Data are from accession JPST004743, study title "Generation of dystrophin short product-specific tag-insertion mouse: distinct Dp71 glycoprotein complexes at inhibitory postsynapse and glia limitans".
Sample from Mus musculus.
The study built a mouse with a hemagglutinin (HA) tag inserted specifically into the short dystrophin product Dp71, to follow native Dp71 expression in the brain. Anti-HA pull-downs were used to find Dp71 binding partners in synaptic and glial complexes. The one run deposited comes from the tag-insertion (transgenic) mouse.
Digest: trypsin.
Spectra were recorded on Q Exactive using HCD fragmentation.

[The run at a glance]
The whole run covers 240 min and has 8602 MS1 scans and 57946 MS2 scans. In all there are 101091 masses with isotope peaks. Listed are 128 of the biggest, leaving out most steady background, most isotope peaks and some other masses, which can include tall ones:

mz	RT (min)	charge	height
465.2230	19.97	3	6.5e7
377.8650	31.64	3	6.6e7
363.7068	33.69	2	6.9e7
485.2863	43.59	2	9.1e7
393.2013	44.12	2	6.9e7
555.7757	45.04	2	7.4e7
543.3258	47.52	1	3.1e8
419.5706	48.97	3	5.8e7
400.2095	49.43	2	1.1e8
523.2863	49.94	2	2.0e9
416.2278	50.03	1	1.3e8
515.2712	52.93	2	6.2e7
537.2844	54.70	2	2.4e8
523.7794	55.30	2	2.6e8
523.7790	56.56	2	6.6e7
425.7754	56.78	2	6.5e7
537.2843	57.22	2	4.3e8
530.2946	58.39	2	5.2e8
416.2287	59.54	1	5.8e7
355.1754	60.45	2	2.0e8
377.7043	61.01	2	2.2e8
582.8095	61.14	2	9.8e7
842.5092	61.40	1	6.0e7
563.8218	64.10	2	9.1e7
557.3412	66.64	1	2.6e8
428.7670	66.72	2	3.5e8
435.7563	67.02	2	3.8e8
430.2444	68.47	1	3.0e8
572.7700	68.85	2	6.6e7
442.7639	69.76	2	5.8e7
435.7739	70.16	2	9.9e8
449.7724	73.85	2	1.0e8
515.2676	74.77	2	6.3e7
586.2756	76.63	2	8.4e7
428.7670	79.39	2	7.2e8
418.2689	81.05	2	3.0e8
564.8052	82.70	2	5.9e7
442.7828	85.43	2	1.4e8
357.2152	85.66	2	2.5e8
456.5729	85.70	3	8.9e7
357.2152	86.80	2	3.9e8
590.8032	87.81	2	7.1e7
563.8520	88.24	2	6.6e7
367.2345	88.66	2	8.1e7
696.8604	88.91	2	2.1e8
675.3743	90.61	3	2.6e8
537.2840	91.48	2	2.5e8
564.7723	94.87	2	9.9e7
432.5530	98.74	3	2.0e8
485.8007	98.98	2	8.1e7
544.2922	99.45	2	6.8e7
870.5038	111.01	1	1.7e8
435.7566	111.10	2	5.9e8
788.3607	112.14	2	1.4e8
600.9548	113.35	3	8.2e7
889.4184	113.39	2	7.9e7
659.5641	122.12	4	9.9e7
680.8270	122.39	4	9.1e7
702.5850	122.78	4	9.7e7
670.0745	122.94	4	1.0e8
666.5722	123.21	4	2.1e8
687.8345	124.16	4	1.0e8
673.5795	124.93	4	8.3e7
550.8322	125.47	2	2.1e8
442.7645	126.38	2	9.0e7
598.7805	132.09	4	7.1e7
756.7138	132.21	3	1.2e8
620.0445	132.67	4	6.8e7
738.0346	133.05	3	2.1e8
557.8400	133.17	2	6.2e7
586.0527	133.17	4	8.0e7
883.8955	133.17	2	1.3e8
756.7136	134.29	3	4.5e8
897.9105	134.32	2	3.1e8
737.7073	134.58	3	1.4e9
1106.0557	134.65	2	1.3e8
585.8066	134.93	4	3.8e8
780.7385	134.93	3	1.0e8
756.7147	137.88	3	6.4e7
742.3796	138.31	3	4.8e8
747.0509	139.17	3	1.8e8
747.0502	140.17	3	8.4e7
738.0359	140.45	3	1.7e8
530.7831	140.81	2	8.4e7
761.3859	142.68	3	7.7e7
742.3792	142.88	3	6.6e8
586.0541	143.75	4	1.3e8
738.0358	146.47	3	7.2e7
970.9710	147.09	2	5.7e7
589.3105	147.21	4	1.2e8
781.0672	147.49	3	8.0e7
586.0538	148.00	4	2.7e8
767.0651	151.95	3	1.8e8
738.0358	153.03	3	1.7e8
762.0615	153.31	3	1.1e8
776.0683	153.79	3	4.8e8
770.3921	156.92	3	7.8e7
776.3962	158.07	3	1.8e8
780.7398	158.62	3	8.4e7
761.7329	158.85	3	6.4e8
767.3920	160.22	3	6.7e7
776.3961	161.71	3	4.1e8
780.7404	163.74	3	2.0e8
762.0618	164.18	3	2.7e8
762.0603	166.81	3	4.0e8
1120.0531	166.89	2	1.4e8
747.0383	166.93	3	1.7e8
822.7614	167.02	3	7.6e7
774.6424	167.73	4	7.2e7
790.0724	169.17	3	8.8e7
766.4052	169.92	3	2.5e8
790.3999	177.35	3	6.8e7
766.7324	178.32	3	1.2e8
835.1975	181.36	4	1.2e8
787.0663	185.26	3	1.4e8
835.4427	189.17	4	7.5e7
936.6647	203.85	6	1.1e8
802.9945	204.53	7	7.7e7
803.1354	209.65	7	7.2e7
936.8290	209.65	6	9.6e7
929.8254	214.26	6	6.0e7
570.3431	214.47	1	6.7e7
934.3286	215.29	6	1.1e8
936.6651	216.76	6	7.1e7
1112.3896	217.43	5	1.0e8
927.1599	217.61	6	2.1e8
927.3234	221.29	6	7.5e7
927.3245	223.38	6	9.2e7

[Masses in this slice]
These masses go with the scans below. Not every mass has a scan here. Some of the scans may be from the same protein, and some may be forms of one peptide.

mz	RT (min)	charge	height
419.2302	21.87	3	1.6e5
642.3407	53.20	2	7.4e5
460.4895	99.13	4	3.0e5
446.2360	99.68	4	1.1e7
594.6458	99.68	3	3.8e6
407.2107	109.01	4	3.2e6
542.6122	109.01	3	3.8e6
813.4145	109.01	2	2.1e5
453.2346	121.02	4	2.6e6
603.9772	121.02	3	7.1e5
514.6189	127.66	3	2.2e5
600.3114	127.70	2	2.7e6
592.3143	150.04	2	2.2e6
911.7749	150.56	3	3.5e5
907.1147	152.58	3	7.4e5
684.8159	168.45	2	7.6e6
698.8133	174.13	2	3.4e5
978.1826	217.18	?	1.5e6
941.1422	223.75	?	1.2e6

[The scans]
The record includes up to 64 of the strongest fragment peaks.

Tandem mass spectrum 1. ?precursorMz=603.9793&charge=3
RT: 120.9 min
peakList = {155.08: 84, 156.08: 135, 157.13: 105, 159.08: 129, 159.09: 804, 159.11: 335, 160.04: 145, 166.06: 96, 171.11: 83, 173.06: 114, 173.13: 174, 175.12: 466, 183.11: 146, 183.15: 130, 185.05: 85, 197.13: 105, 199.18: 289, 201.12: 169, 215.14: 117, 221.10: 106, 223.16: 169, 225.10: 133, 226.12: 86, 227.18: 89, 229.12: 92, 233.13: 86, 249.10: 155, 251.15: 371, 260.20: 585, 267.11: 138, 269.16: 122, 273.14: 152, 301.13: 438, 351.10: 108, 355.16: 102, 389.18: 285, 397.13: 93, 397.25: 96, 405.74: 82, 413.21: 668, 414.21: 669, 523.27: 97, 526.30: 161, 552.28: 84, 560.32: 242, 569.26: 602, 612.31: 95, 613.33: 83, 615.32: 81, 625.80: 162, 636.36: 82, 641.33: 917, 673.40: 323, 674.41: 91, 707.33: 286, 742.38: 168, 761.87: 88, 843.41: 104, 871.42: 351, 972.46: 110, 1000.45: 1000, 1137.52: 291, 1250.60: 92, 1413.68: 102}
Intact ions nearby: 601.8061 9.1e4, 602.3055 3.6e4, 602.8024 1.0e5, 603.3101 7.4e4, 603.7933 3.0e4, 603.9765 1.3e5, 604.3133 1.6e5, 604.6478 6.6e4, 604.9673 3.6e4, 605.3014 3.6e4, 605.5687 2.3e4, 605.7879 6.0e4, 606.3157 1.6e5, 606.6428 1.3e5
Sequence: (fo)-RIDLDTEEHIYHLK
Confidence: 0.80
Other contenders: something else, 0.20
Source protein: Oxysterol-binding protein-related protein 6 (Osbpl6, Q8BXR9), if the peptide is right
Fragment annotation: 1000.45 b8, 641.33 b5, 414.21 internal-HIY, 413.21 b3, 569.26 b9^2, 260.20 y2, 301.13 internal-YH, 251.15 internal-HI, 871.42 b7, 673.40 y5, 1137.52 b9, 707.33 b11^2, 560.32 y4, 201.12 internal-ID-28, 223.16 internal-HI-28, 742.38 b6, 625.80 b10^2, 526.30 b4, 249.10 internal-EH-18, 273.14 internal-YH-28, 267.11 internal-EH, 972.46 a8, 1413.68 b11, 397.25 y3, 1250.60 b10, 229.12 internal-ID, 613.33 a5, 405.74 y6^2

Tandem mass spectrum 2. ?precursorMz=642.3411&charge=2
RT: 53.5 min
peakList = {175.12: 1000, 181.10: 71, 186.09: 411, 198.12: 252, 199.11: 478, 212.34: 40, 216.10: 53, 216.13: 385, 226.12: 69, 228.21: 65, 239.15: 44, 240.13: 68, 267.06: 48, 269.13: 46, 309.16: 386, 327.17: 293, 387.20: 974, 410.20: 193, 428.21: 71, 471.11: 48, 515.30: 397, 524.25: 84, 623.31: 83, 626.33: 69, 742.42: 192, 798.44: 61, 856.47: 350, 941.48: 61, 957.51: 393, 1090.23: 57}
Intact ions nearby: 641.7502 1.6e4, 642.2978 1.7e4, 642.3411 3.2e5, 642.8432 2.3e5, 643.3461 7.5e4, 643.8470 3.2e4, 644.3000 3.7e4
Sequence: (fo)-IGQTNVQKPDR
Confidence: 0.90
Other contenders: nothing close
Source protein: Oxysterol-binding protein-related protein 6 (Osbpl6, Q8BXR9)
Fragment annotation: 175.12 y1, 387.20 y3, 199.11 b2, 186.09 internal-GQ, 515.30 y4, 957.51 y8, 309.16 b3-18, 856.47 y7, 327.17 b3, 410.20 b4-18, 742.42 y6, 524.25 b5-18, 623.31 b6-18, 428.21 b4, 181.10 b2-18, 216.10 internal-TN

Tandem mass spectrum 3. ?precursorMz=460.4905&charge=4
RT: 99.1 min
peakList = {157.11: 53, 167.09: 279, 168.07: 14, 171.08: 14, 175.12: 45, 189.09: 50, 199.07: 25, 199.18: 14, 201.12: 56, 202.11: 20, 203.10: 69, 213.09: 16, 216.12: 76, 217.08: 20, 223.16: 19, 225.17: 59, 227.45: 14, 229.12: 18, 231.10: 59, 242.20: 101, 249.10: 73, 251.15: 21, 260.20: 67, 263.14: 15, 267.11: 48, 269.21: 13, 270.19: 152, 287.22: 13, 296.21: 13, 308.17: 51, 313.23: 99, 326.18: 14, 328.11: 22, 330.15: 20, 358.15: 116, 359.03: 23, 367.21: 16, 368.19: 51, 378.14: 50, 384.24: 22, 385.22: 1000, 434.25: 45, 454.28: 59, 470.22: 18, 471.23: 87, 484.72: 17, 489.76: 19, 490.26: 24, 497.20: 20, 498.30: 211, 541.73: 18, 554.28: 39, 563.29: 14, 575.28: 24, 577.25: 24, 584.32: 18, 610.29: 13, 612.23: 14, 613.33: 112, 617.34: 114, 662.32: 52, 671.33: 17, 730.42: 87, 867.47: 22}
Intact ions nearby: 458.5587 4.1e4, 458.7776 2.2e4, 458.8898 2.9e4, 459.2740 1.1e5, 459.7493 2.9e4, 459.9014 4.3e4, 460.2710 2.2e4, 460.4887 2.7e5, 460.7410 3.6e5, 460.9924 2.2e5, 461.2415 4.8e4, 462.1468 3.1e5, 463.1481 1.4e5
Sequence: RIDLDTEEHIYH(cam)LK
Confidence: 0.90
Other contenders: nothing close
Source protein: Oxysterol-binding protein-related protein 6 (Osbpl6, Q8BXR9)
Fragment annotation: 385.22 b3, 498.30 b4, 270.19 b2, 358.15 internal-YH(cam), 617.34 y4, 613.33 b5, 242.20 a2, 730.42 y5, 471.23 internal-IYH(cam), 249.10 internal-EH-18, 203.10 internal-TE-28, 260.20 y2, 454.28 y3, 231.10 internal-TE, 201.12 internal-ID-28, 662.32 y10-18^2, 368.19 b3-17, 308.17 internal-H(cam)L, 189.09 internal-DT-28, 267.11 internal-EH, 434.25 y6^2, 554.28 y8-18^2, 199.07 internal-DT-18, 490.26 y7-17^2, 867.47 y6, 251.15 internal-HI, 330.15 internal-YH(cam)-28, 217.08 internal-DT, 497.20 internal-TEEH, 223.16 internal-HI-28, 489.76 y7-18^2, 584.32 internal-IYH(cam)L, 229.12 internal-ID, 671.33 y10^2, 367.21 b3-18, 213.09 internal-TE-18, 563.29 y8^2

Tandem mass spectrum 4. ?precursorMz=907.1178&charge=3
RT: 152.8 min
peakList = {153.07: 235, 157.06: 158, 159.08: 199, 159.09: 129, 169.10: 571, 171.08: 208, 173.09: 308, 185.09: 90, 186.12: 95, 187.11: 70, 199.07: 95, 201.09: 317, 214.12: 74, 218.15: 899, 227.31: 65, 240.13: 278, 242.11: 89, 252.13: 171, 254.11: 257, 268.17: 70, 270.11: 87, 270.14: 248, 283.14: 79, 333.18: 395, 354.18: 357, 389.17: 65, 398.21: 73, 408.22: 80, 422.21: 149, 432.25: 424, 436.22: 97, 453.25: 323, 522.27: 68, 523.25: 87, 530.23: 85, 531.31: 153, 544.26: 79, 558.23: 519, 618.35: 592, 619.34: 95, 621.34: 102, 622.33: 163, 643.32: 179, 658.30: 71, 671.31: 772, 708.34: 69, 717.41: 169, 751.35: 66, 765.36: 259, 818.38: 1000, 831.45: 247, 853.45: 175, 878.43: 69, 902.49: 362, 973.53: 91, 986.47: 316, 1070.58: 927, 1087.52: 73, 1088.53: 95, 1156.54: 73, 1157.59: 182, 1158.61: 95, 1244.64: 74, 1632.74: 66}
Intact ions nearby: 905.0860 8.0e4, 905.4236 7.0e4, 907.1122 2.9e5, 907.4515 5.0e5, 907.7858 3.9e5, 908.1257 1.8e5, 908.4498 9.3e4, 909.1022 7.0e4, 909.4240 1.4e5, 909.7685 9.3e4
Sequence: unidentified

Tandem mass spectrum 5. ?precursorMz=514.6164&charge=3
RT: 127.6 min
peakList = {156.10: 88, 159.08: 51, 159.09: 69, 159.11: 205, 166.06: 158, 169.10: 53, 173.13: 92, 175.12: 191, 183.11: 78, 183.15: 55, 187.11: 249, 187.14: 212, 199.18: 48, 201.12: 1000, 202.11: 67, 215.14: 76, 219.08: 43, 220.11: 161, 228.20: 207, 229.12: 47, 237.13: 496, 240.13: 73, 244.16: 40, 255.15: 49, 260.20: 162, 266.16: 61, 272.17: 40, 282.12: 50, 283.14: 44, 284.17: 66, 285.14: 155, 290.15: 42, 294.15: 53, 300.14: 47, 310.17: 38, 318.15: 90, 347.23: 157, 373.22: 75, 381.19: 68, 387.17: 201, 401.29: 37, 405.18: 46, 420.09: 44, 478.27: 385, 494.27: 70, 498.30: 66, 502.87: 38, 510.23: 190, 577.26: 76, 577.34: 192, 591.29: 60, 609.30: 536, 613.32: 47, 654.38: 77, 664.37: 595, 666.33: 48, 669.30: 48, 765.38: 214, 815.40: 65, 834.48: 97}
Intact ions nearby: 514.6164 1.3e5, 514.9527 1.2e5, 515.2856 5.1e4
Sequence: VHGSIDVGLSVMSIK
Confidence: 0.99
Other contenders: nothing close
Source protein: Oxysterol-binding protein-related protein 6 (Osbpl6, Q8BXR9)
Fragment annotation: 664.37 y6, 609.30 b6, 237.13 b2, 478.27 y4, 765.38 b8, 577.34 y5, 260.20 y2, 347.23 y3, 834.48 y8, 318.15 internal-SVM, 494.27 b5, 381.19 b4, 266.16 a3, 591.29 b6-18, 294.15 b3, 282.12 internal-HGS, 300.14 internal-SVM-18, 405.18 internal-SVMS

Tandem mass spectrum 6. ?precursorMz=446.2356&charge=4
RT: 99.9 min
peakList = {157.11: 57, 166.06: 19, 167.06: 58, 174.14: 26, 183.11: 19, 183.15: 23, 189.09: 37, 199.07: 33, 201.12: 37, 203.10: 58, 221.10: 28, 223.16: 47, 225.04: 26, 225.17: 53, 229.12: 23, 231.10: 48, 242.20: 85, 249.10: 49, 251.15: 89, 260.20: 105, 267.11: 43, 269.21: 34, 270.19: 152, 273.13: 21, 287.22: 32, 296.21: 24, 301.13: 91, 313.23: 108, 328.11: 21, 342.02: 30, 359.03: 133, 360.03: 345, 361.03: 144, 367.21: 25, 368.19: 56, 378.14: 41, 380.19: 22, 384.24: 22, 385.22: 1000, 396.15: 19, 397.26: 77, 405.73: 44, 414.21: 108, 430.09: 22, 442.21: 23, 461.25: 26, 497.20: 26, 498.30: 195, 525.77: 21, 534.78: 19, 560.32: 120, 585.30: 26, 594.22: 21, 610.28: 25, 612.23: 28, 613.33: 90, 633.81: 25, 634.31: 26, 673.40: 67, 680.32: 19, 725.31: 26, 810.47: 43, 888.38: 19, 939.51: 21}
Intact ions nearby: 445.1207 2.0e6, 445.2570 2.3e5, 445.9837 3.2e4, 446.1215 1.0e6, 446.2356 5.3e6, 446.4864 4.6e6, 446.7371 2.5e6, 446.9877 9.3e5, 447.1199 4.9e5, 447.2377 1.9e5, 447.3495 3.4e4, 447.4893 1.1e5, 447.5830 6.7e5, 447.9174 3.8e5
Relative to scan 3, the neutral mass is about 57.02 Da lighter. Shared peaks include that scan's b2, b3, b4, b5 and y2. Moved by the same mass, divided by the ion's charge: scan 3's y3 to 397.26, y4 to 560.32, y5 to 673.40, y6 to 810.47, y6^2 to 405.73.
Sequence: RIDLDTEEHIYHLK
Confidence: 0.99
Other contenders: nothing close
Source protein: Oxysterol-binding protein-related protein 6 (Osbpl6, Q8BXR9)
Fragment annotation: 385.22 b3, 498.30 b4, 270.19 b2, 560.32 y4, 414.21 internal-HIY, 260.20 y2, 301.13 internal-YH, 613.33 b5, 251.15 internal-HI, 242.20 a2, 397.26 y3, 673.40 y5, 203.10 internal-TE-28, 368.19 b3-17, 249.10 internal-EH-18, 231.10 internal-TE, 223.16 internal-HI-28, 405.73 y6^2, 810.47 y6, 267.11 internal-EH, 378.14 internal-EEH-18, 201.12 internal-ID-28, 634.31 y10-17^2, 461.25 y7-18^2, 585.30 y9^2, 497.20 internal-TEEH, 633.81 y10-18^2, 367.21 b3-18, 229.12 internal-ID, 380.19 internal-EHI, 525.77 y8-18^2, 939.51 y7, 273.13 internal-YH-28, 534.78 y8^2, 396.15 internal-EEH

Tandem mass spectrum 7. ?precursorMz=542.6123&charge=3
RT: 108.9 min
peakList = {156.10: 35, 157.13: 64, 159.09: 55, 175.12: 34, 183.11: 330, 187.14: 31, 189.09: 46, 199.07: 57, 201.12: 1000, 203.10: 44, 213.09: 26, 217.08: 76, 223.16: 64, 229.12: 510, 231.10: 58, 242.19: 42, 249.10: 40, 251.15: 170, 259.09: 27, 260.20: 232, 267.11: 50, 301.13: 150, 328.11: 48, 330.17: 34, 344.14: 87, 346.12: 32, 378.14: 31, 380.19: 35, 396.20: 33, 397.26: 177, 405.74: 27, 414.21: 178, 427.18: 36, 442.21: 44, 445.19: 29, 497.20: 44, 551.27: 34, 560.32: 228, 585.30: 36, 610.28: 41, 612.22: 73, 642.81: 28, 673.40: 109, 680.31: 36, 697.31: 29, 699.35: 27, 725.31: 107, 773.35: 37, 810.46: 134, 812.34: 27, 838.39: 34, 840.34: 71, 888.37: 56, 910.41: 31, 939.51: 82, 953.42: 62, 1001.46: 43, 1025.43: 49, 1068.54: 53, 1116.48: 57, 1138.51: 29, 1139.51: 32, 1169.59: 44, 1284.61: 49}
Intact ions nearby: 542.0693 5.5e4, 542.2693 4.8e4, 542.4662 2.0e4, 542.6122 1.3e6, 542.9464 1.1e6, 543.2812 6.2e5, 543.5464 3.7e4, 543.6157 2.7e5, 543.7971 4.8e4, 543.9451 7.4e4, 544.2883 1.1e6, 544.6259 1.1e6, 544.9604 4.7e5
Against scan 6, this peptide measures about 156.10 Da lighter. The peaks in common include that scan's y2, y3, y4, y5, y6, y6^2, y7 and y9^2. Moved by the same mass: that scan's b3 to 229.12 (b2 here).
Sequence: IDLDTEEHIYHLK
Confidence: 0.99
Other contenders: nothing close
Source protein: Oxysterol-binding protein-related protein 6 (Osbpl6, Q8BXR9) (or a close relative)
Fragment annotation: 201.12 a2, 229.12 b2, 260.20 y2, 560.32 y4, 414.21 internal-HIY, 397.26 y3, 251.15 internal-HI, 301.13 internal-YH, 810.46 y6, 673.40 y5, 344.14 internal-DLD, 939.51 y7, 217.08 internal-DT, 223.16 internal-HI-28, 953.42 b8, 231.10 internal-TE, 199.07 internal-DT-18, 1068.54 y8, 267.11 internal-EH, 1284.61 y10, 328.11 internal-DTE-18, 189.09 internal-DT-28, 203.10 internal-TE-28, 1169.59 y9, 497.20 internal-TEEH, 242.19 y2-18, 249.10 internal-EH-18, 585.30 y9^2, 380.19 internal-EHI, 551.27 internal-HIYH, 330.17 internal-LDT, 346.12 internal-DTE, 445.19 internal-DLDT, 642.81 y10^2, 699.35 y11^2, 405.74 y6^2, 259.09 internal-EE, 213.09 internal-TE-18

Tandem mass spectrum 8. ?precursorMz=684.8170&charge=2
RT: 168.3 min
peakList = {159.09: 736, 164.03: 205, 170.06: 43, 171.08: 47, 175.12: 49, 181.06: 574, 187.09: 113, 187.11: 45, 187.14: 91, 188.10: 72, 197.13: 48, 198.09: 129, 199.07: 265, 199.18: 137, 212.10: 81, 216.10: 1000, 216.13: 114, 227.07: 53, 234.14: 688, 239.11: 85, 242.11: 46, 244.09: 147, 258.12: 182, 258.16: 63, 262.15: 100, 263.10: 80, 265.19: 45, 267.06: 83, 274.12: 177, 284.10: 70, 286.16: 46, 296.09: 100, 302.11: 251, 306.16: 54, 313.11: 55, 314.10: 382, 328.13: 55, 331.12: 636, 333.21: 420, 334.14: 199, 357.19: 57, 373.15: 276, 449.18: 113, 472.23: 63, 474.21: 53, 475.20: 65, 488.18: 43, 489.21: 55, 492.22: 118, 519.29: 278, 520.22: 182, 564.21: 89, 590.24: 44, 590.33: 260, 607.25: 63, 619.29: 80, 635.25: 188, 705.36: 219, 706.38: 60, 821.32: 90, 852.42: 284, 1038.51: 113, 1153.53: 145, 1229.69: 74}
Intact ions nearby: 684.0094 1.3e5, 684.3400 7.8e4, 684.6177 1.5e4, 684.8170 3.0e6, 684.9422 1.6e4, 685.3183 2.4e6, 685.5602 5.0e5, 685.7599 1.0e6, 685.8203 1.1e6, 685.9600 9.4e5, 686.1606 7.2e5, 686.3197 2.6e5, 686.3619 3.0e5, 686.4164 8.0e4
Sequence: SQDWFDAWVSK
Confidence: 0.99
Other contenders: nothing close
Source protein: Oxysterol-binding protein-related protein 6 (Osbpl6, Q8BXR9)
Fragment annotation: 216.10 b2, 159.09 W immonium, 234.14 y2, 331.12 b3, 333.21 y3, 314.10 b3-17, 852.42 y7, 519.29 y4, 373.15 internal-DAW, 199.07 b2-17, 590.33 y5, 302.11 internal-DW, 705.36 y6, 334.14 internal-FDA, 258.12 internal-AW, 520.22 internal-WFDA, 274.12 internal-DW-28, 244.09 internal-QD, 1153.53 y9, 198.09 b2-18, 216.13 y2-18, 1038.51 y8, 449.18 internal-DWF, 564.21 internal-DWFD, 263.10 internal-FD, 188.10 a2, 258.16 internal-WV-28, 357.19 internal-AWV, 313.11 b3-18, 286.16 internal-WV, 187.11 internal-VS

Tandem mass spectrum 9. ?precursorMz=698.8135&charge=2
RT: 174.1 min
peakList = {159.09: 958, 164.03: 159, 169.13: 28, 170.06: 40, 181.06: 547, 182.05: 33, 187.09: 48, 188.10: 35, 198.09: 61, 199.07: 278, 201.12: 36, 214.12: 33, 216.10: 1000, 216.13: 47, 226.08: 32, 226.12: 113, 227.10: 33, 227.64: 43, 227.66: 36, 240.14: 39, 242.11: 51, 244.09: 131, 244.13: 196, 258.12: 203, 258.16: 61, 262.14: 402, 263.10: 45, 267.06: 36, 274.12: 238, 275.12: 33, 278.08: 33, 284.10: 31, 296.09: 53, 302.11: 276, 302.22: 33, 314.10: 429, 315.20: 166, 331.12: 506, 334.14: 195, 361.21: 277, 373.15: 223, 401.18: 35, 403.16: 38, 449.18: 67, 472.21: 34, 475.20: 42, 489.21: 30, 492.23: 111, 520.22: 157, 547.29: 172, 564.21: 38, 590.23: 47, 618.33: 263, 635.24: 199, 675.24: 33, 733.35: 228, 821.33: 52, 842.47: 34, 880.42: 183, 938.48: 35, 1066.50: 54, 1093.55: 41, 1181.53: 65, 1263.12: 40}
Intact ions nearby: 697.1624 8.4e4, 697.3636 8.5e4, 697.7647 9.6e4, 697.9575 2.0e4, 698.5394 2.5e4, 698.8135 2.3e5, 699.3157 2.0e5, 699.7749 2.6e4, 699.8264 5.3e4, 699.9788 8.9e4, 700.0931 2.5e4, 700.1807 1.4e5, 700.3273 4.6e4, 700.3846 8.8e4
Compared with scan 8, the neutral mass is about 27.99 Da heavier. Shared peaks include that scan's b2 and b3. Moved by the same mass: that scan's y2 to 262.14, y3 to 361.21, y4 to 547.29, y5 to 618.33, y6 to 733.35.
Sequence: SQDWFDAWVS(fo)K
Confidence: 0.90
Other contenders: nothing close
Source protein: Oxysterol-binding protein-related protein 6 (Osbpl6, Q8BXR9)
Fragment annotation: 216.10 b2, 159.09 W immonium, 331.12 b3, 314.10 b3-17, 262.14 y2, 199.07 b2-17, 361.21 y3, 302.11 internal-DW, 618.33 y5, 274.12 internal-DW-28, 733.35 y6, 373.15 internal-DAW, 258.12 internal-AW, 244.13 y2-18, 334.14 internal-FDA, 880.42 y7, 547.29 y4, 520.22 internal-WFDA, 244.09 internal-QD, 449.18 internal-DWF, 1181.53 y9, 198.09 b2-18, 1066.50 y8, 263.10 internal-FD, 564.21 internal-DWFD, 401.18 internal-WVS(fo), 188.10 a2

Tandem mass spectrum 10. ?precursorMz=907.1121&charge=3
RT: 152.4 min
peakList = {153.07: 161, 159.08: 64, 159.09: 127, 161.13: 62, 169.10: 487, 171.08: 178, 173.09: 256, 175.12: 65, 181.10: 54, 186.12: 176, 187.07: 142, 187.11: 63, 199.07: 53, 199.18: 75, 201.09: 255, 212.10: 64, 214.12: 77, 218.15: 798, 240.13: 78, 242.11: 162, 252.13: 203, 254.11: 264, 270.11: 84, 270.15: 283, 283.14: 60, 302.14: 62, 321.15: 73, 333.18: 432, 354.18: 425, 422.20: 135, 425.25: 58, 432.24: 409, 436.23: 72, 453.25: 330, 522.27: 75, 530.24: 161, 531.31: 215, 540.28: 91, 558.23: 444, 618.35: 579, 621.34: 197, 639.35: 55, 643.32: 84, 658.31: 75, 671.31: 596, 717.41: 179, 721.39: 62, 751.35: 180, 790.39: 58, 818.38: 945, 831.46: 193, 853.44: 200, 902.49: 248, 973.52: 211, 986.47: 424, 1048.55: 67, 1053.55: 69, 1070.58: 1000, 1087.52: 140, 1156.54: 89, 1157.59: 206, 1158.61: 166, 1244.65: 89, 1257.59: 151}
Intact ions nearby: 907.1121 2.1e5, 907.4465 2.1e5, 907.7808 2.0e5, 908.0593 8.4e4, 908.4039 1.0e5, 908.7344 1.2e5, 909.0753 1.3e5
Sequence: not identified

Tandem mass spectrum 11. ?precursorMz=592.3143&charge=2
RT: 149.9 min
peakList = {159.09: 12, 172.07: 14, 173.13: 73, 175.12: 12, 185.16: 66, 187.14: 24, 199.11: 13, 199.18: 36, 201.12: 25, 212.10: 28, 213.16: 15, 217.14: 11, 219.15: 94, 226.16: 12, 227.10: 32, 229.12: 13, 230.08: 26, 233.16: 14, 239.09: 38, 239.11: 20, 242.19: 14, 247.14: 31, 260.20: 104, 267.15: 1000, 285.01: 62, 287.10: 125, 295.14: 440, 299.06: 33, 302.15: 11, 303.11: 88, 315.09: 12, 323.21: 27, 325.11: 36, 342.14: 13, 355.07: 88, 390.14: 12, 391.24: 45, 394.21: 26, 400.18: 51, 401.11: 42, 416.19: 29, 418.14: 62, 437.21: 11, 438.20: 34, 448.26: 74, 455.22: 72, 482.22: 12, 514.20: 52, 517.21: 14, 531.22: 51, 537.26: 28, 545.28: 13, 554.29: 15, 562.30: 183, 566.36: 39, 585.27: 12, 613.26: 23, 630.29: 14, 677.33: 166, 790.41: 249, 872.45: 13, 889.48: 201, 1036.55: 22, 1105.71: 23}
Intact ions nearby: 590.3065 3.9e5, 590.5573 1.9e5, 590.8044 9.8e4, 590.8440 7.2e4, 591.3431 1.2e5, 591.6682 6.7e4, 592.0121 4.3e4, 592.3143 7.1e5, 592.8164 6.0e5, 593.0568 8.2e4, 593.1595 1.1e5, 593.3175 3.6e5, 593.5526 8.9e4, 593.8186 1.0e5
Sequence: FFVLDNGMLK
Confidence: 0.99
Other contenders: nothing close
Source protein: Oxysterol-binding protein-related protein 6 (Osbpl6, Q8BXR9)
Fragment annotation: 267.15 a2, 295.14 b2, 790.41 y7, 889.48 y8, 562.30 y5, 677.33 y6, 287.10 internal-DNG, 260.20 y2, 219.15 internal-FV-28, 303.11 internal-NGM, 448.26 y4, 185.16 internal-VL-28, 418.14 internal-DNGM, 400.18 internal-LDNG, 391.24 y3, 247.14 internal-FV, 416.19 internal-NGML, 230.08 internal-DN, 394.21 b3, 201.12 internal-LD-28, 1036.55 y9, 213.16 internal-VL, 172.07 internal-NG, 242.19 y2-18, 545.28 y5-17, 229.12 internal-LD, 872.45 y8-17, 302.15 internal-GML

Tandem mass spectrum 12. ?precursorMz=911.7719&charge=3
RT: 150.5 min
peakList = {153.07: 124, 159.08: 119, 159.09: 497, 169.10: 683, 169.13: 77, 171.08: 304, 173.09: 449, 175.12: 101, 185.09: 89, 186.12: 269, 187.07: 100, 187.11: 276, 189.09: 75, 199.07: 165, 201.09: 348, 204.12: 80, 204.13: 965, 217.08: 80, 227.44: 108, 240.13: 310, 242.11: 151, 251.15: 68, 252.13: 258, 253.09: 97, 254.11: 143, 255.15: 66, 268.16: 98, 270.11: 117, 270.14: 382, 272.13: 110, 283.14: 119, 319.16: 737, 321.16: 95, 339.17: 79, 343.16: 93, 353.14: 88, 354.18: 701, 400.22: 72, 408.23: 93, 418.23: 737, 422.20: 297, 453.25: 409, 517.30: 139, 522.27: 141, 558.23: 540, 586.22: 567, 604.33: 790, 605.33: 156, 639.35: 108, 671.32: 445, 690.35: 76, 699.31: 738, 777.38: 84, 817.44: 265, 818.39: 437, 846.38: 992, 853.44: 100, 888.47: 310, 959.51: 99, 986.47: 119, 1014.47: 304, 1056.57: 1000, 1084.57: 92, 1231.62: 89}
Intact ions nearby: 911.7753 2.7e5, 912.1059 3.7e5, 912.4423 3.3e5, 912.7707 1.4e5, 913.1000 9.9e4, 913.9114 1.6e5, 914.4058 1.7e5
Sequence: DAS(fo)FHIFPATSTAESSPAANVSVVDGK
Confidence: 0.35
Other contenders: (fo)-DASFHIFPATSTAESSPAANVSVVDGK, 0.35; something else, 0.30
The peaks do not settle the modification site.
Source protein: Oxysterol-binding protein-related protein 6 (Osbpl6, Q8BXR9), if the peptide is right
Fragment annotation (first sequence): 1056.57 y11, 846.38 b7, 204.13 y2, 604.33 y6, 699.31 b6, 319.16 y3, 418.23 y4, 354.18 internal-PAAN, 169.10 internal-PA, 586.22 b5, 558.23 a5, 173.09 internal-AT, 671.32 a6, 818.39 a7, 453.25 internal-PAANV, 270.14 internal-PAT, 201.09 internal-AE, 240.13 internal-PAA, 888.47 y9, 1014.47 b9, 171.08 internal-TS-18, 187.11 y2-17, 186.12 y2-18, 817.44 y8, 252.13 internal-PAT-18, 199.07 internal-ES-18, 254.11 internal-SSP-18, 517.30 y5, 986.47 a9, 159.08 a2, 272.13 internal-SSP, 187.07 b2, 959.51 y10, 343.16 internal-SSPA, 185.09 internal-SP, 217.08 internal-ES, 189.09 internal-TS, 400.22 y4-18, 251.15 internal-HI

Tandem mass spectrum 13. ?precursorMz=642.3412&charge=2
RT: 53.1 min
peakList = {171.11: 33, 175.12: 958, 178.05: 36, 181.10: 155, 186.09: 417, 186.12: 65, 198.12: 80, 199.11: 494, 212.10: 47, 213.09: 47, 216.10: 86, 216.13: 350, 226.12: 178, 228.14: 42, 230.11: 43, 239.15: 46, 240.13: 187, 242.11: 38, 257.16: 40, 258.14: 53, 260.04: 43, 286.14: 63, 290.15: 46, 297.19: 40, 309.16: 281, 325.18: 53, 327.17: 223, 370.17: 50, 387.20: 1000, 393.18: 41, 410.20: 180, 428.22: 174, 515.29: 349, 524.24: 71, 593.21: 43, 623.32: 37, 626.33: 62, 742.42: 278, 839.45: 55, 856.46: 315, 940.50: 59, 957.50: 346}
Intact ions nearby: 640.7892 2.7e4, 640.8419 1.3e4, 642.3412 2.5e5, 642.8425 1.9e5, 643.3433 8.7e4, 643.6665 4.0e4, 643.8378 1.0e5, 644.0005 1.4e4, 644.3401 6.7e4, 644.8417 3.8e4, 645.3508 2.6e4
Same precursor as scan 2 and at about the same time. Recurring here: that scan's b3, b4, y1, y3, y4, y6, y7 and y8.
Sequence: (fo)-IGQTNVQKPDR
Confidence: 0.90
Other contenders: nothing close
Source protein: Oxysterol-binding protein-related protein 6 (Osbpl6, Q8BXR9)
Fragment annotation: 387.20 y3, 175.12 y1, 199.11 b2, 186.09 internal-GQ, 515.29 y4, 957.50 y8, 856.46 y7, 309.16 b3-18, 742.42 y6, 327.17 b3, 410.20 b4-18, 428.22 b4, 181.10 b2-18, 216.10 internal-TN, 524.24 b5-18, 626.33 y5-17, 940.50 y8-17, 839.45 y7-17, 370.17 y3-17, 213.09 internal-PD, 212.10 internal-QT-18, 290.15 y2, 230.11 internal-QT, 228.14 internal-VQ, 257.16 internal-QK, 623.32 b6-18, 171.11 a2

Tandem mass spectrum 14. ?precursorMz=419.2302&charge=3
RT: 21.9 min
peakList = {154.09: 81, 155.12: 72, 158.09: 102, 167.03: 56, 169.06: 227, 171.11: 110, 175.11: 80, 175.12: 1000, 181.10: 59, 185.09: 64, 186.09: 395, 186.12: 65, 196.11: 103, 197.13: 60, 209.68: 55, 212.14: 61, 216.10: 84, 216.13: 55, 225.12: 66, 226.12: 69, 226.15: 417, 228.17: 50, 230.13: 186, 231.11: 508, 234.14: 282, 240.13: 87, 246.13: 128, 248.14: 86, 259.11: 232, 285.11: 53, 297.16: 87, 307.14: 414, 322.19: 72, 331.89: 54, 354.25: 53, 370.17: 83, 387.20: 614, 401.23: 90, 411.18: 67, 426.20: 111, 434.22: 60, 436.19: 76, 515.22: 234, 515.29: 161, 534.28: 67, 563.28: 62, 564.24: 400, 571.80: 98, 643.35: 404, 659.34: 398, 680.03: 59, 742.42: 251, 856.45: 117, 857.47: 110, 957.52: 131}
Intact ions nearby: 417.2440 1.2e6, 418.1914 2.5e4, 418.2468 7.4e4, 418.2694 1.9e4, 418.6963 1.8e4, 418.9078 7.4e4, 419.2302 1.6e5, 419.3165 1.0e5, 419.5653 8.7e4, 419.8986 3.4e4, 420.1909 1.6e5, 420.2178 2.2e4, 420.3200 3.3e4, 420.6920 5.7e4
Against scan 2, the neutral mass is about 28.00 Da lighter. The peaks in common include that scan's y1, y3, y4, y6, y7 and y8. Moved by the same mass: that scan's b2 to 171.11.
Sequence: IGQTNVQKPDR
Confidence: 0.99
Other contenders: nothing close
Source protein: Oxysterol-binding protein-related protein 6 (Osbpl6, Q8BXR9)
Fragment annotation: 175.12 y1, 387.20 y3, 643.35 y5, 742.42 y6, 515.29 y4, 957.52 y8, 856.45 y7, 171.11 b2, 158.09 y1-17, 571.80 y10^2, 370.17 y3-17, 534.28 y9-18^2, 563.28 y10-17^2

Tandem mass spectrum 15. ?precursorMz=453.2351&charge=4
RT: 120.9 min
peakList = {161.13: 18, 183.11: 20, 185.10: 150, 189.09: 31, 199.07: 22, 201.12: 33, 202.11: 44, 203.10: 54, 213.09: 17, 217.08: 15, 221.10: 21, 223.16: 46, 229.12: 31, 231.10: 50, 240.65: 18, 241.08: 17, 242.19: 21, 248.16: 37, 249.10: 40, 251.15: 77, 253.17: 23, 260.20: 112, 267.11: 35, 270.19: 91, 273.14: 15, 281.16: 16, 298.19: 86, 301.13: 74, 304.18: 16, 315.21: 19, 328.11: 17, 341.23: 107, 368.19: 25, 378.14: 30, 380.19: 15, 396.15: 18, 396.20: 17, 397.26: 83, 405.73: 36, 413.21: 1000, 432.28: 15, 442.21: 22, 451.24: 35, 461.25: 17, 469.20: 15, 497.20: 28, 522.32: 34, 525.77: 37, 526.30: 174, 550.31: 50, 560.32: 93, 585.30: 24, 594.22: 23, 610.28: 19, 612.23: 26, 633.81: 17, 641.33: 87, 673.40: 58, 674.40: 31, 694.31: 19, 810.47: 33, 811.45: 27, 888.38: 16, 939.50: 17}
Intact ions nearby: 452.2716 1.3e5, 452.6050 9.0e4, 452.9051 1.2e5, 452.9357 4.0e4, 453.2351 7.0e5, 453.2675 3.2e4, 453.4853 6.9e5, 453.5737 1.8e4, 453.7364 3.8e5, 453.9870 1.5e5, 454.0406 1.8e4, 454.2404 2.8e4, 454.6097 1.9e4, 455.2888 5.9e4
Compared with scan 6, the neutral mass is about 28.00 Da heavier. Shared peaks include scan 6's y2, y3, y4, y5, y6, y6^2, y7 and y9^2. Shifted by that mass: scan 6's b2 to 298.19, b3 to 413.21, b4 to 526.30, b5 to 641.33.
Sequence: (fo)-RIDLDTEEHIYHLK
Confidence: 0.85
Other contenders: something else, 0.15
Source protein: Oxysterol-binding protein-related protein 6 (Osbpl6, Q8BXR9)
Fragment annotation: 413.21 b3, 526.30 b4, 185.10 b1, 260.20 y2, 560.32 y4, 270.19 a2, 641.33 b5, 298.19 b2, 397.26 y3, 251.15 internal-HI, 301.13 internal-YH, 673.40 y5, 203.10 internal-TE-28, 231.10 internal-TE, 223.16 internal-HI-28, 249.10 internal-EH-18, 525.77 y8-18^2, 405.73 y6^2, 267.11 internal-EH, 810.47 y6, 201.12 internal-ID-28, 229.12 internal-ID, 189.09 internal-DT-28, 378.14 internal-EEH-18, 497.20 internal-TEEH, 585.30 y9^2, 199.07 internal-DT-18, 242.19 y2-18, 396.15 internal-EEH, 633.81 y10-18^2, 461.25 y7-18^2, 939.50 y7, 213.09 internal-TE-18, 281.16 b2-17, 380.19 internal-EHI, 273.14 internal-YH-28, 217.08 internal-DT

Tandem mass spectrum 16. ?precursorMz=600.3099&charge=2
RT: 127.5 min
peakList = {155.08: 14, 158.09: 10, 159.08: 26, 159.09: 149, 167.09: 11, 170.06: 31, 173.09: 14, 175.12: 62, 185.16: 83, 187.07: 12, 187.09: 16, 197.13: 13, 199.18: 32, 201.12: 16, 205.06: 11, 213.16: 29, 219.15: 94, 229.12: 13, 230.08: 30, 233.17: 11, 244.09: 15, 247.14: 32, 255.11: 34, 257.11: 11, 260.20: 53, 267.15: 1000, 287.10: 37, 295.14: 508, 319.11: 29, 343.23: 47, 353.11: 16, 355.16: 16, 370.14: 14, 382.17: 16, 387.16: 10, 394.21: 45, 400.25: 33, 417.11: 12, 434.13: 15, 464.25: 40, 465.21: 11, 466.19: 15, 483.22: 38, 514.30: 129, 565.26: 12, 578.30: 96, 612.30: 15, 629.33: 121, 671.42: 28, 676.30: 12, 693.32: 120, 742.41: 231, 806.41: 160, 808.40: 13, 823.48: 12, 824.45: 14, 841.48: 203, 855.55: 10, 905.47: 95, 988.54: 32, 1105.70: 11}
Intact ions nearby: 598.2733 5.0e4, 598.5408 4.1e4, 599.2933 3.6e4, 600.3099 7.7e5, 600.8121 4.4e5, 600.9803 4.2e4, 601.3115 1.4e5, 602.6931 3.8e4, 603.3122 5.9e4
Against scan 11, the neutral mass is about 15.99 Da heavier. Recurring here: scan 11's b2, b3 and y2. Moved by the same mass: that scan's y4 to 464.25, y5 to 578.30, y6 to 693.32, y7 to 806.41, y8 to 905.47.
Sequence: FFVLDNGM(ox)LK
Confidence: 0.99
Other contenders: nothing close
Source protein: Oxysterol-binding protein-related protein 6 (Osbpl6, Q8BXR9)
Fragment annotation: 267.15 a2, 295.14 b2, 742.41 y7-64, 841.48 y8-64, 806.41 y7, 514.30 y5-64, 629.33 y6-64, 693.32 y6, 578.30 y5, 905.47 y8, 219.15 internal-FV-28, 185.16 internal-VL-28, 260.20 y2, 343.23 y3-64, 394.21 b3, 464.25 y4, 287.10 internal-DNG, 400.25 y4-64, 247.14 internal-FV, 230.08 internal-DN, 319.11 internal-NGM(ox), 213.16 internal-VL, 201.12 internal-LD-28, 434.13 internal-DNGM(ox), 229.12 internal-LD, 676.30 y6-17, 205.06 internal-GM(ox)

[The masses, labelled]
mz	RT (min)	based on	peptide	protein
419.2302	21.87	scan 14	IGQTNVQKPDR	Osbpl6
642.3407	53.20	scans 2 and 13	(fo)-IGQTNVQKPDR	Osbpl6
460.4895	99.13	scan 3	RIDLDTEEHIYH(cam)LK	Osbpl6
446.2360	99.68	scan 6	RIDLDTEEHIYHLK	Osbpl6
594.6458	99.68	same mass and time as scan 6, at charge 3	RIDLDTEEHIYHLK	Osbpl6
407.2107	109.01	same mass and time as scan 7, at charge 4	IDLDTEEHIYHLK	Osbpl6 (or a close relative)
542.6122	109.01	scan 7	IDLDTEEHIYHLK	Osbpl6 (or a close relative)
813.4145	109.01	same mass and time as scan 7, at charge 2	IDLDTEEHIYHLK	Osbpl6 (or a close relative)
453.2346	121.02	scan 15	(fo)-RIDLDTEEHIYHLK	Osbpl6
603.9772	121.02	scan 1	(fo)-RIDLDTEEHIYHLK (uncertain)	Osbpl6, if the peptide is right
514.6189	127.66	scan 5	VHGSIDVGLSVMSIK	Osbpl6
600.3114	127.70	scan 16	FFVLDNGM(ox)LK	Osbpl6
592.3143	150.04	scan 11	FFVLDNGMLK	Osbpl6
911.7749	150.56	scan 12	DAS(fo)FHIFPATSTAESSPAANVSVVDGK (only a guess)	Osbpl6, if the peptide is right
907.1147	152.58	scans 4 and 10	no label	-
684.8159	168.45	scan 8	SQDWFDAWVSK	Osbpl6
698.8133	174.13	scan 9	SQDWFDAWVS(fo)K	Osbpl6
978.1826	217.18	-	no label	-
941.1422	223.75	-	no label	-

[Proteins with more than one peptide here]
- Scans 2, 3, 5, 6, 7, 8, 9, 11, 13, 14, 15 and 16: 6 peptides of Oxysterol-binding protein-related protein 6 (Osbpl6, Q8BXR9). These scans cover residues 78-88, 108-117, 130-144, 149-162 and 165-175 of its 959 residues. 1 of the peptides could also come from a close relative. Scans 1 and 12 may belong here too.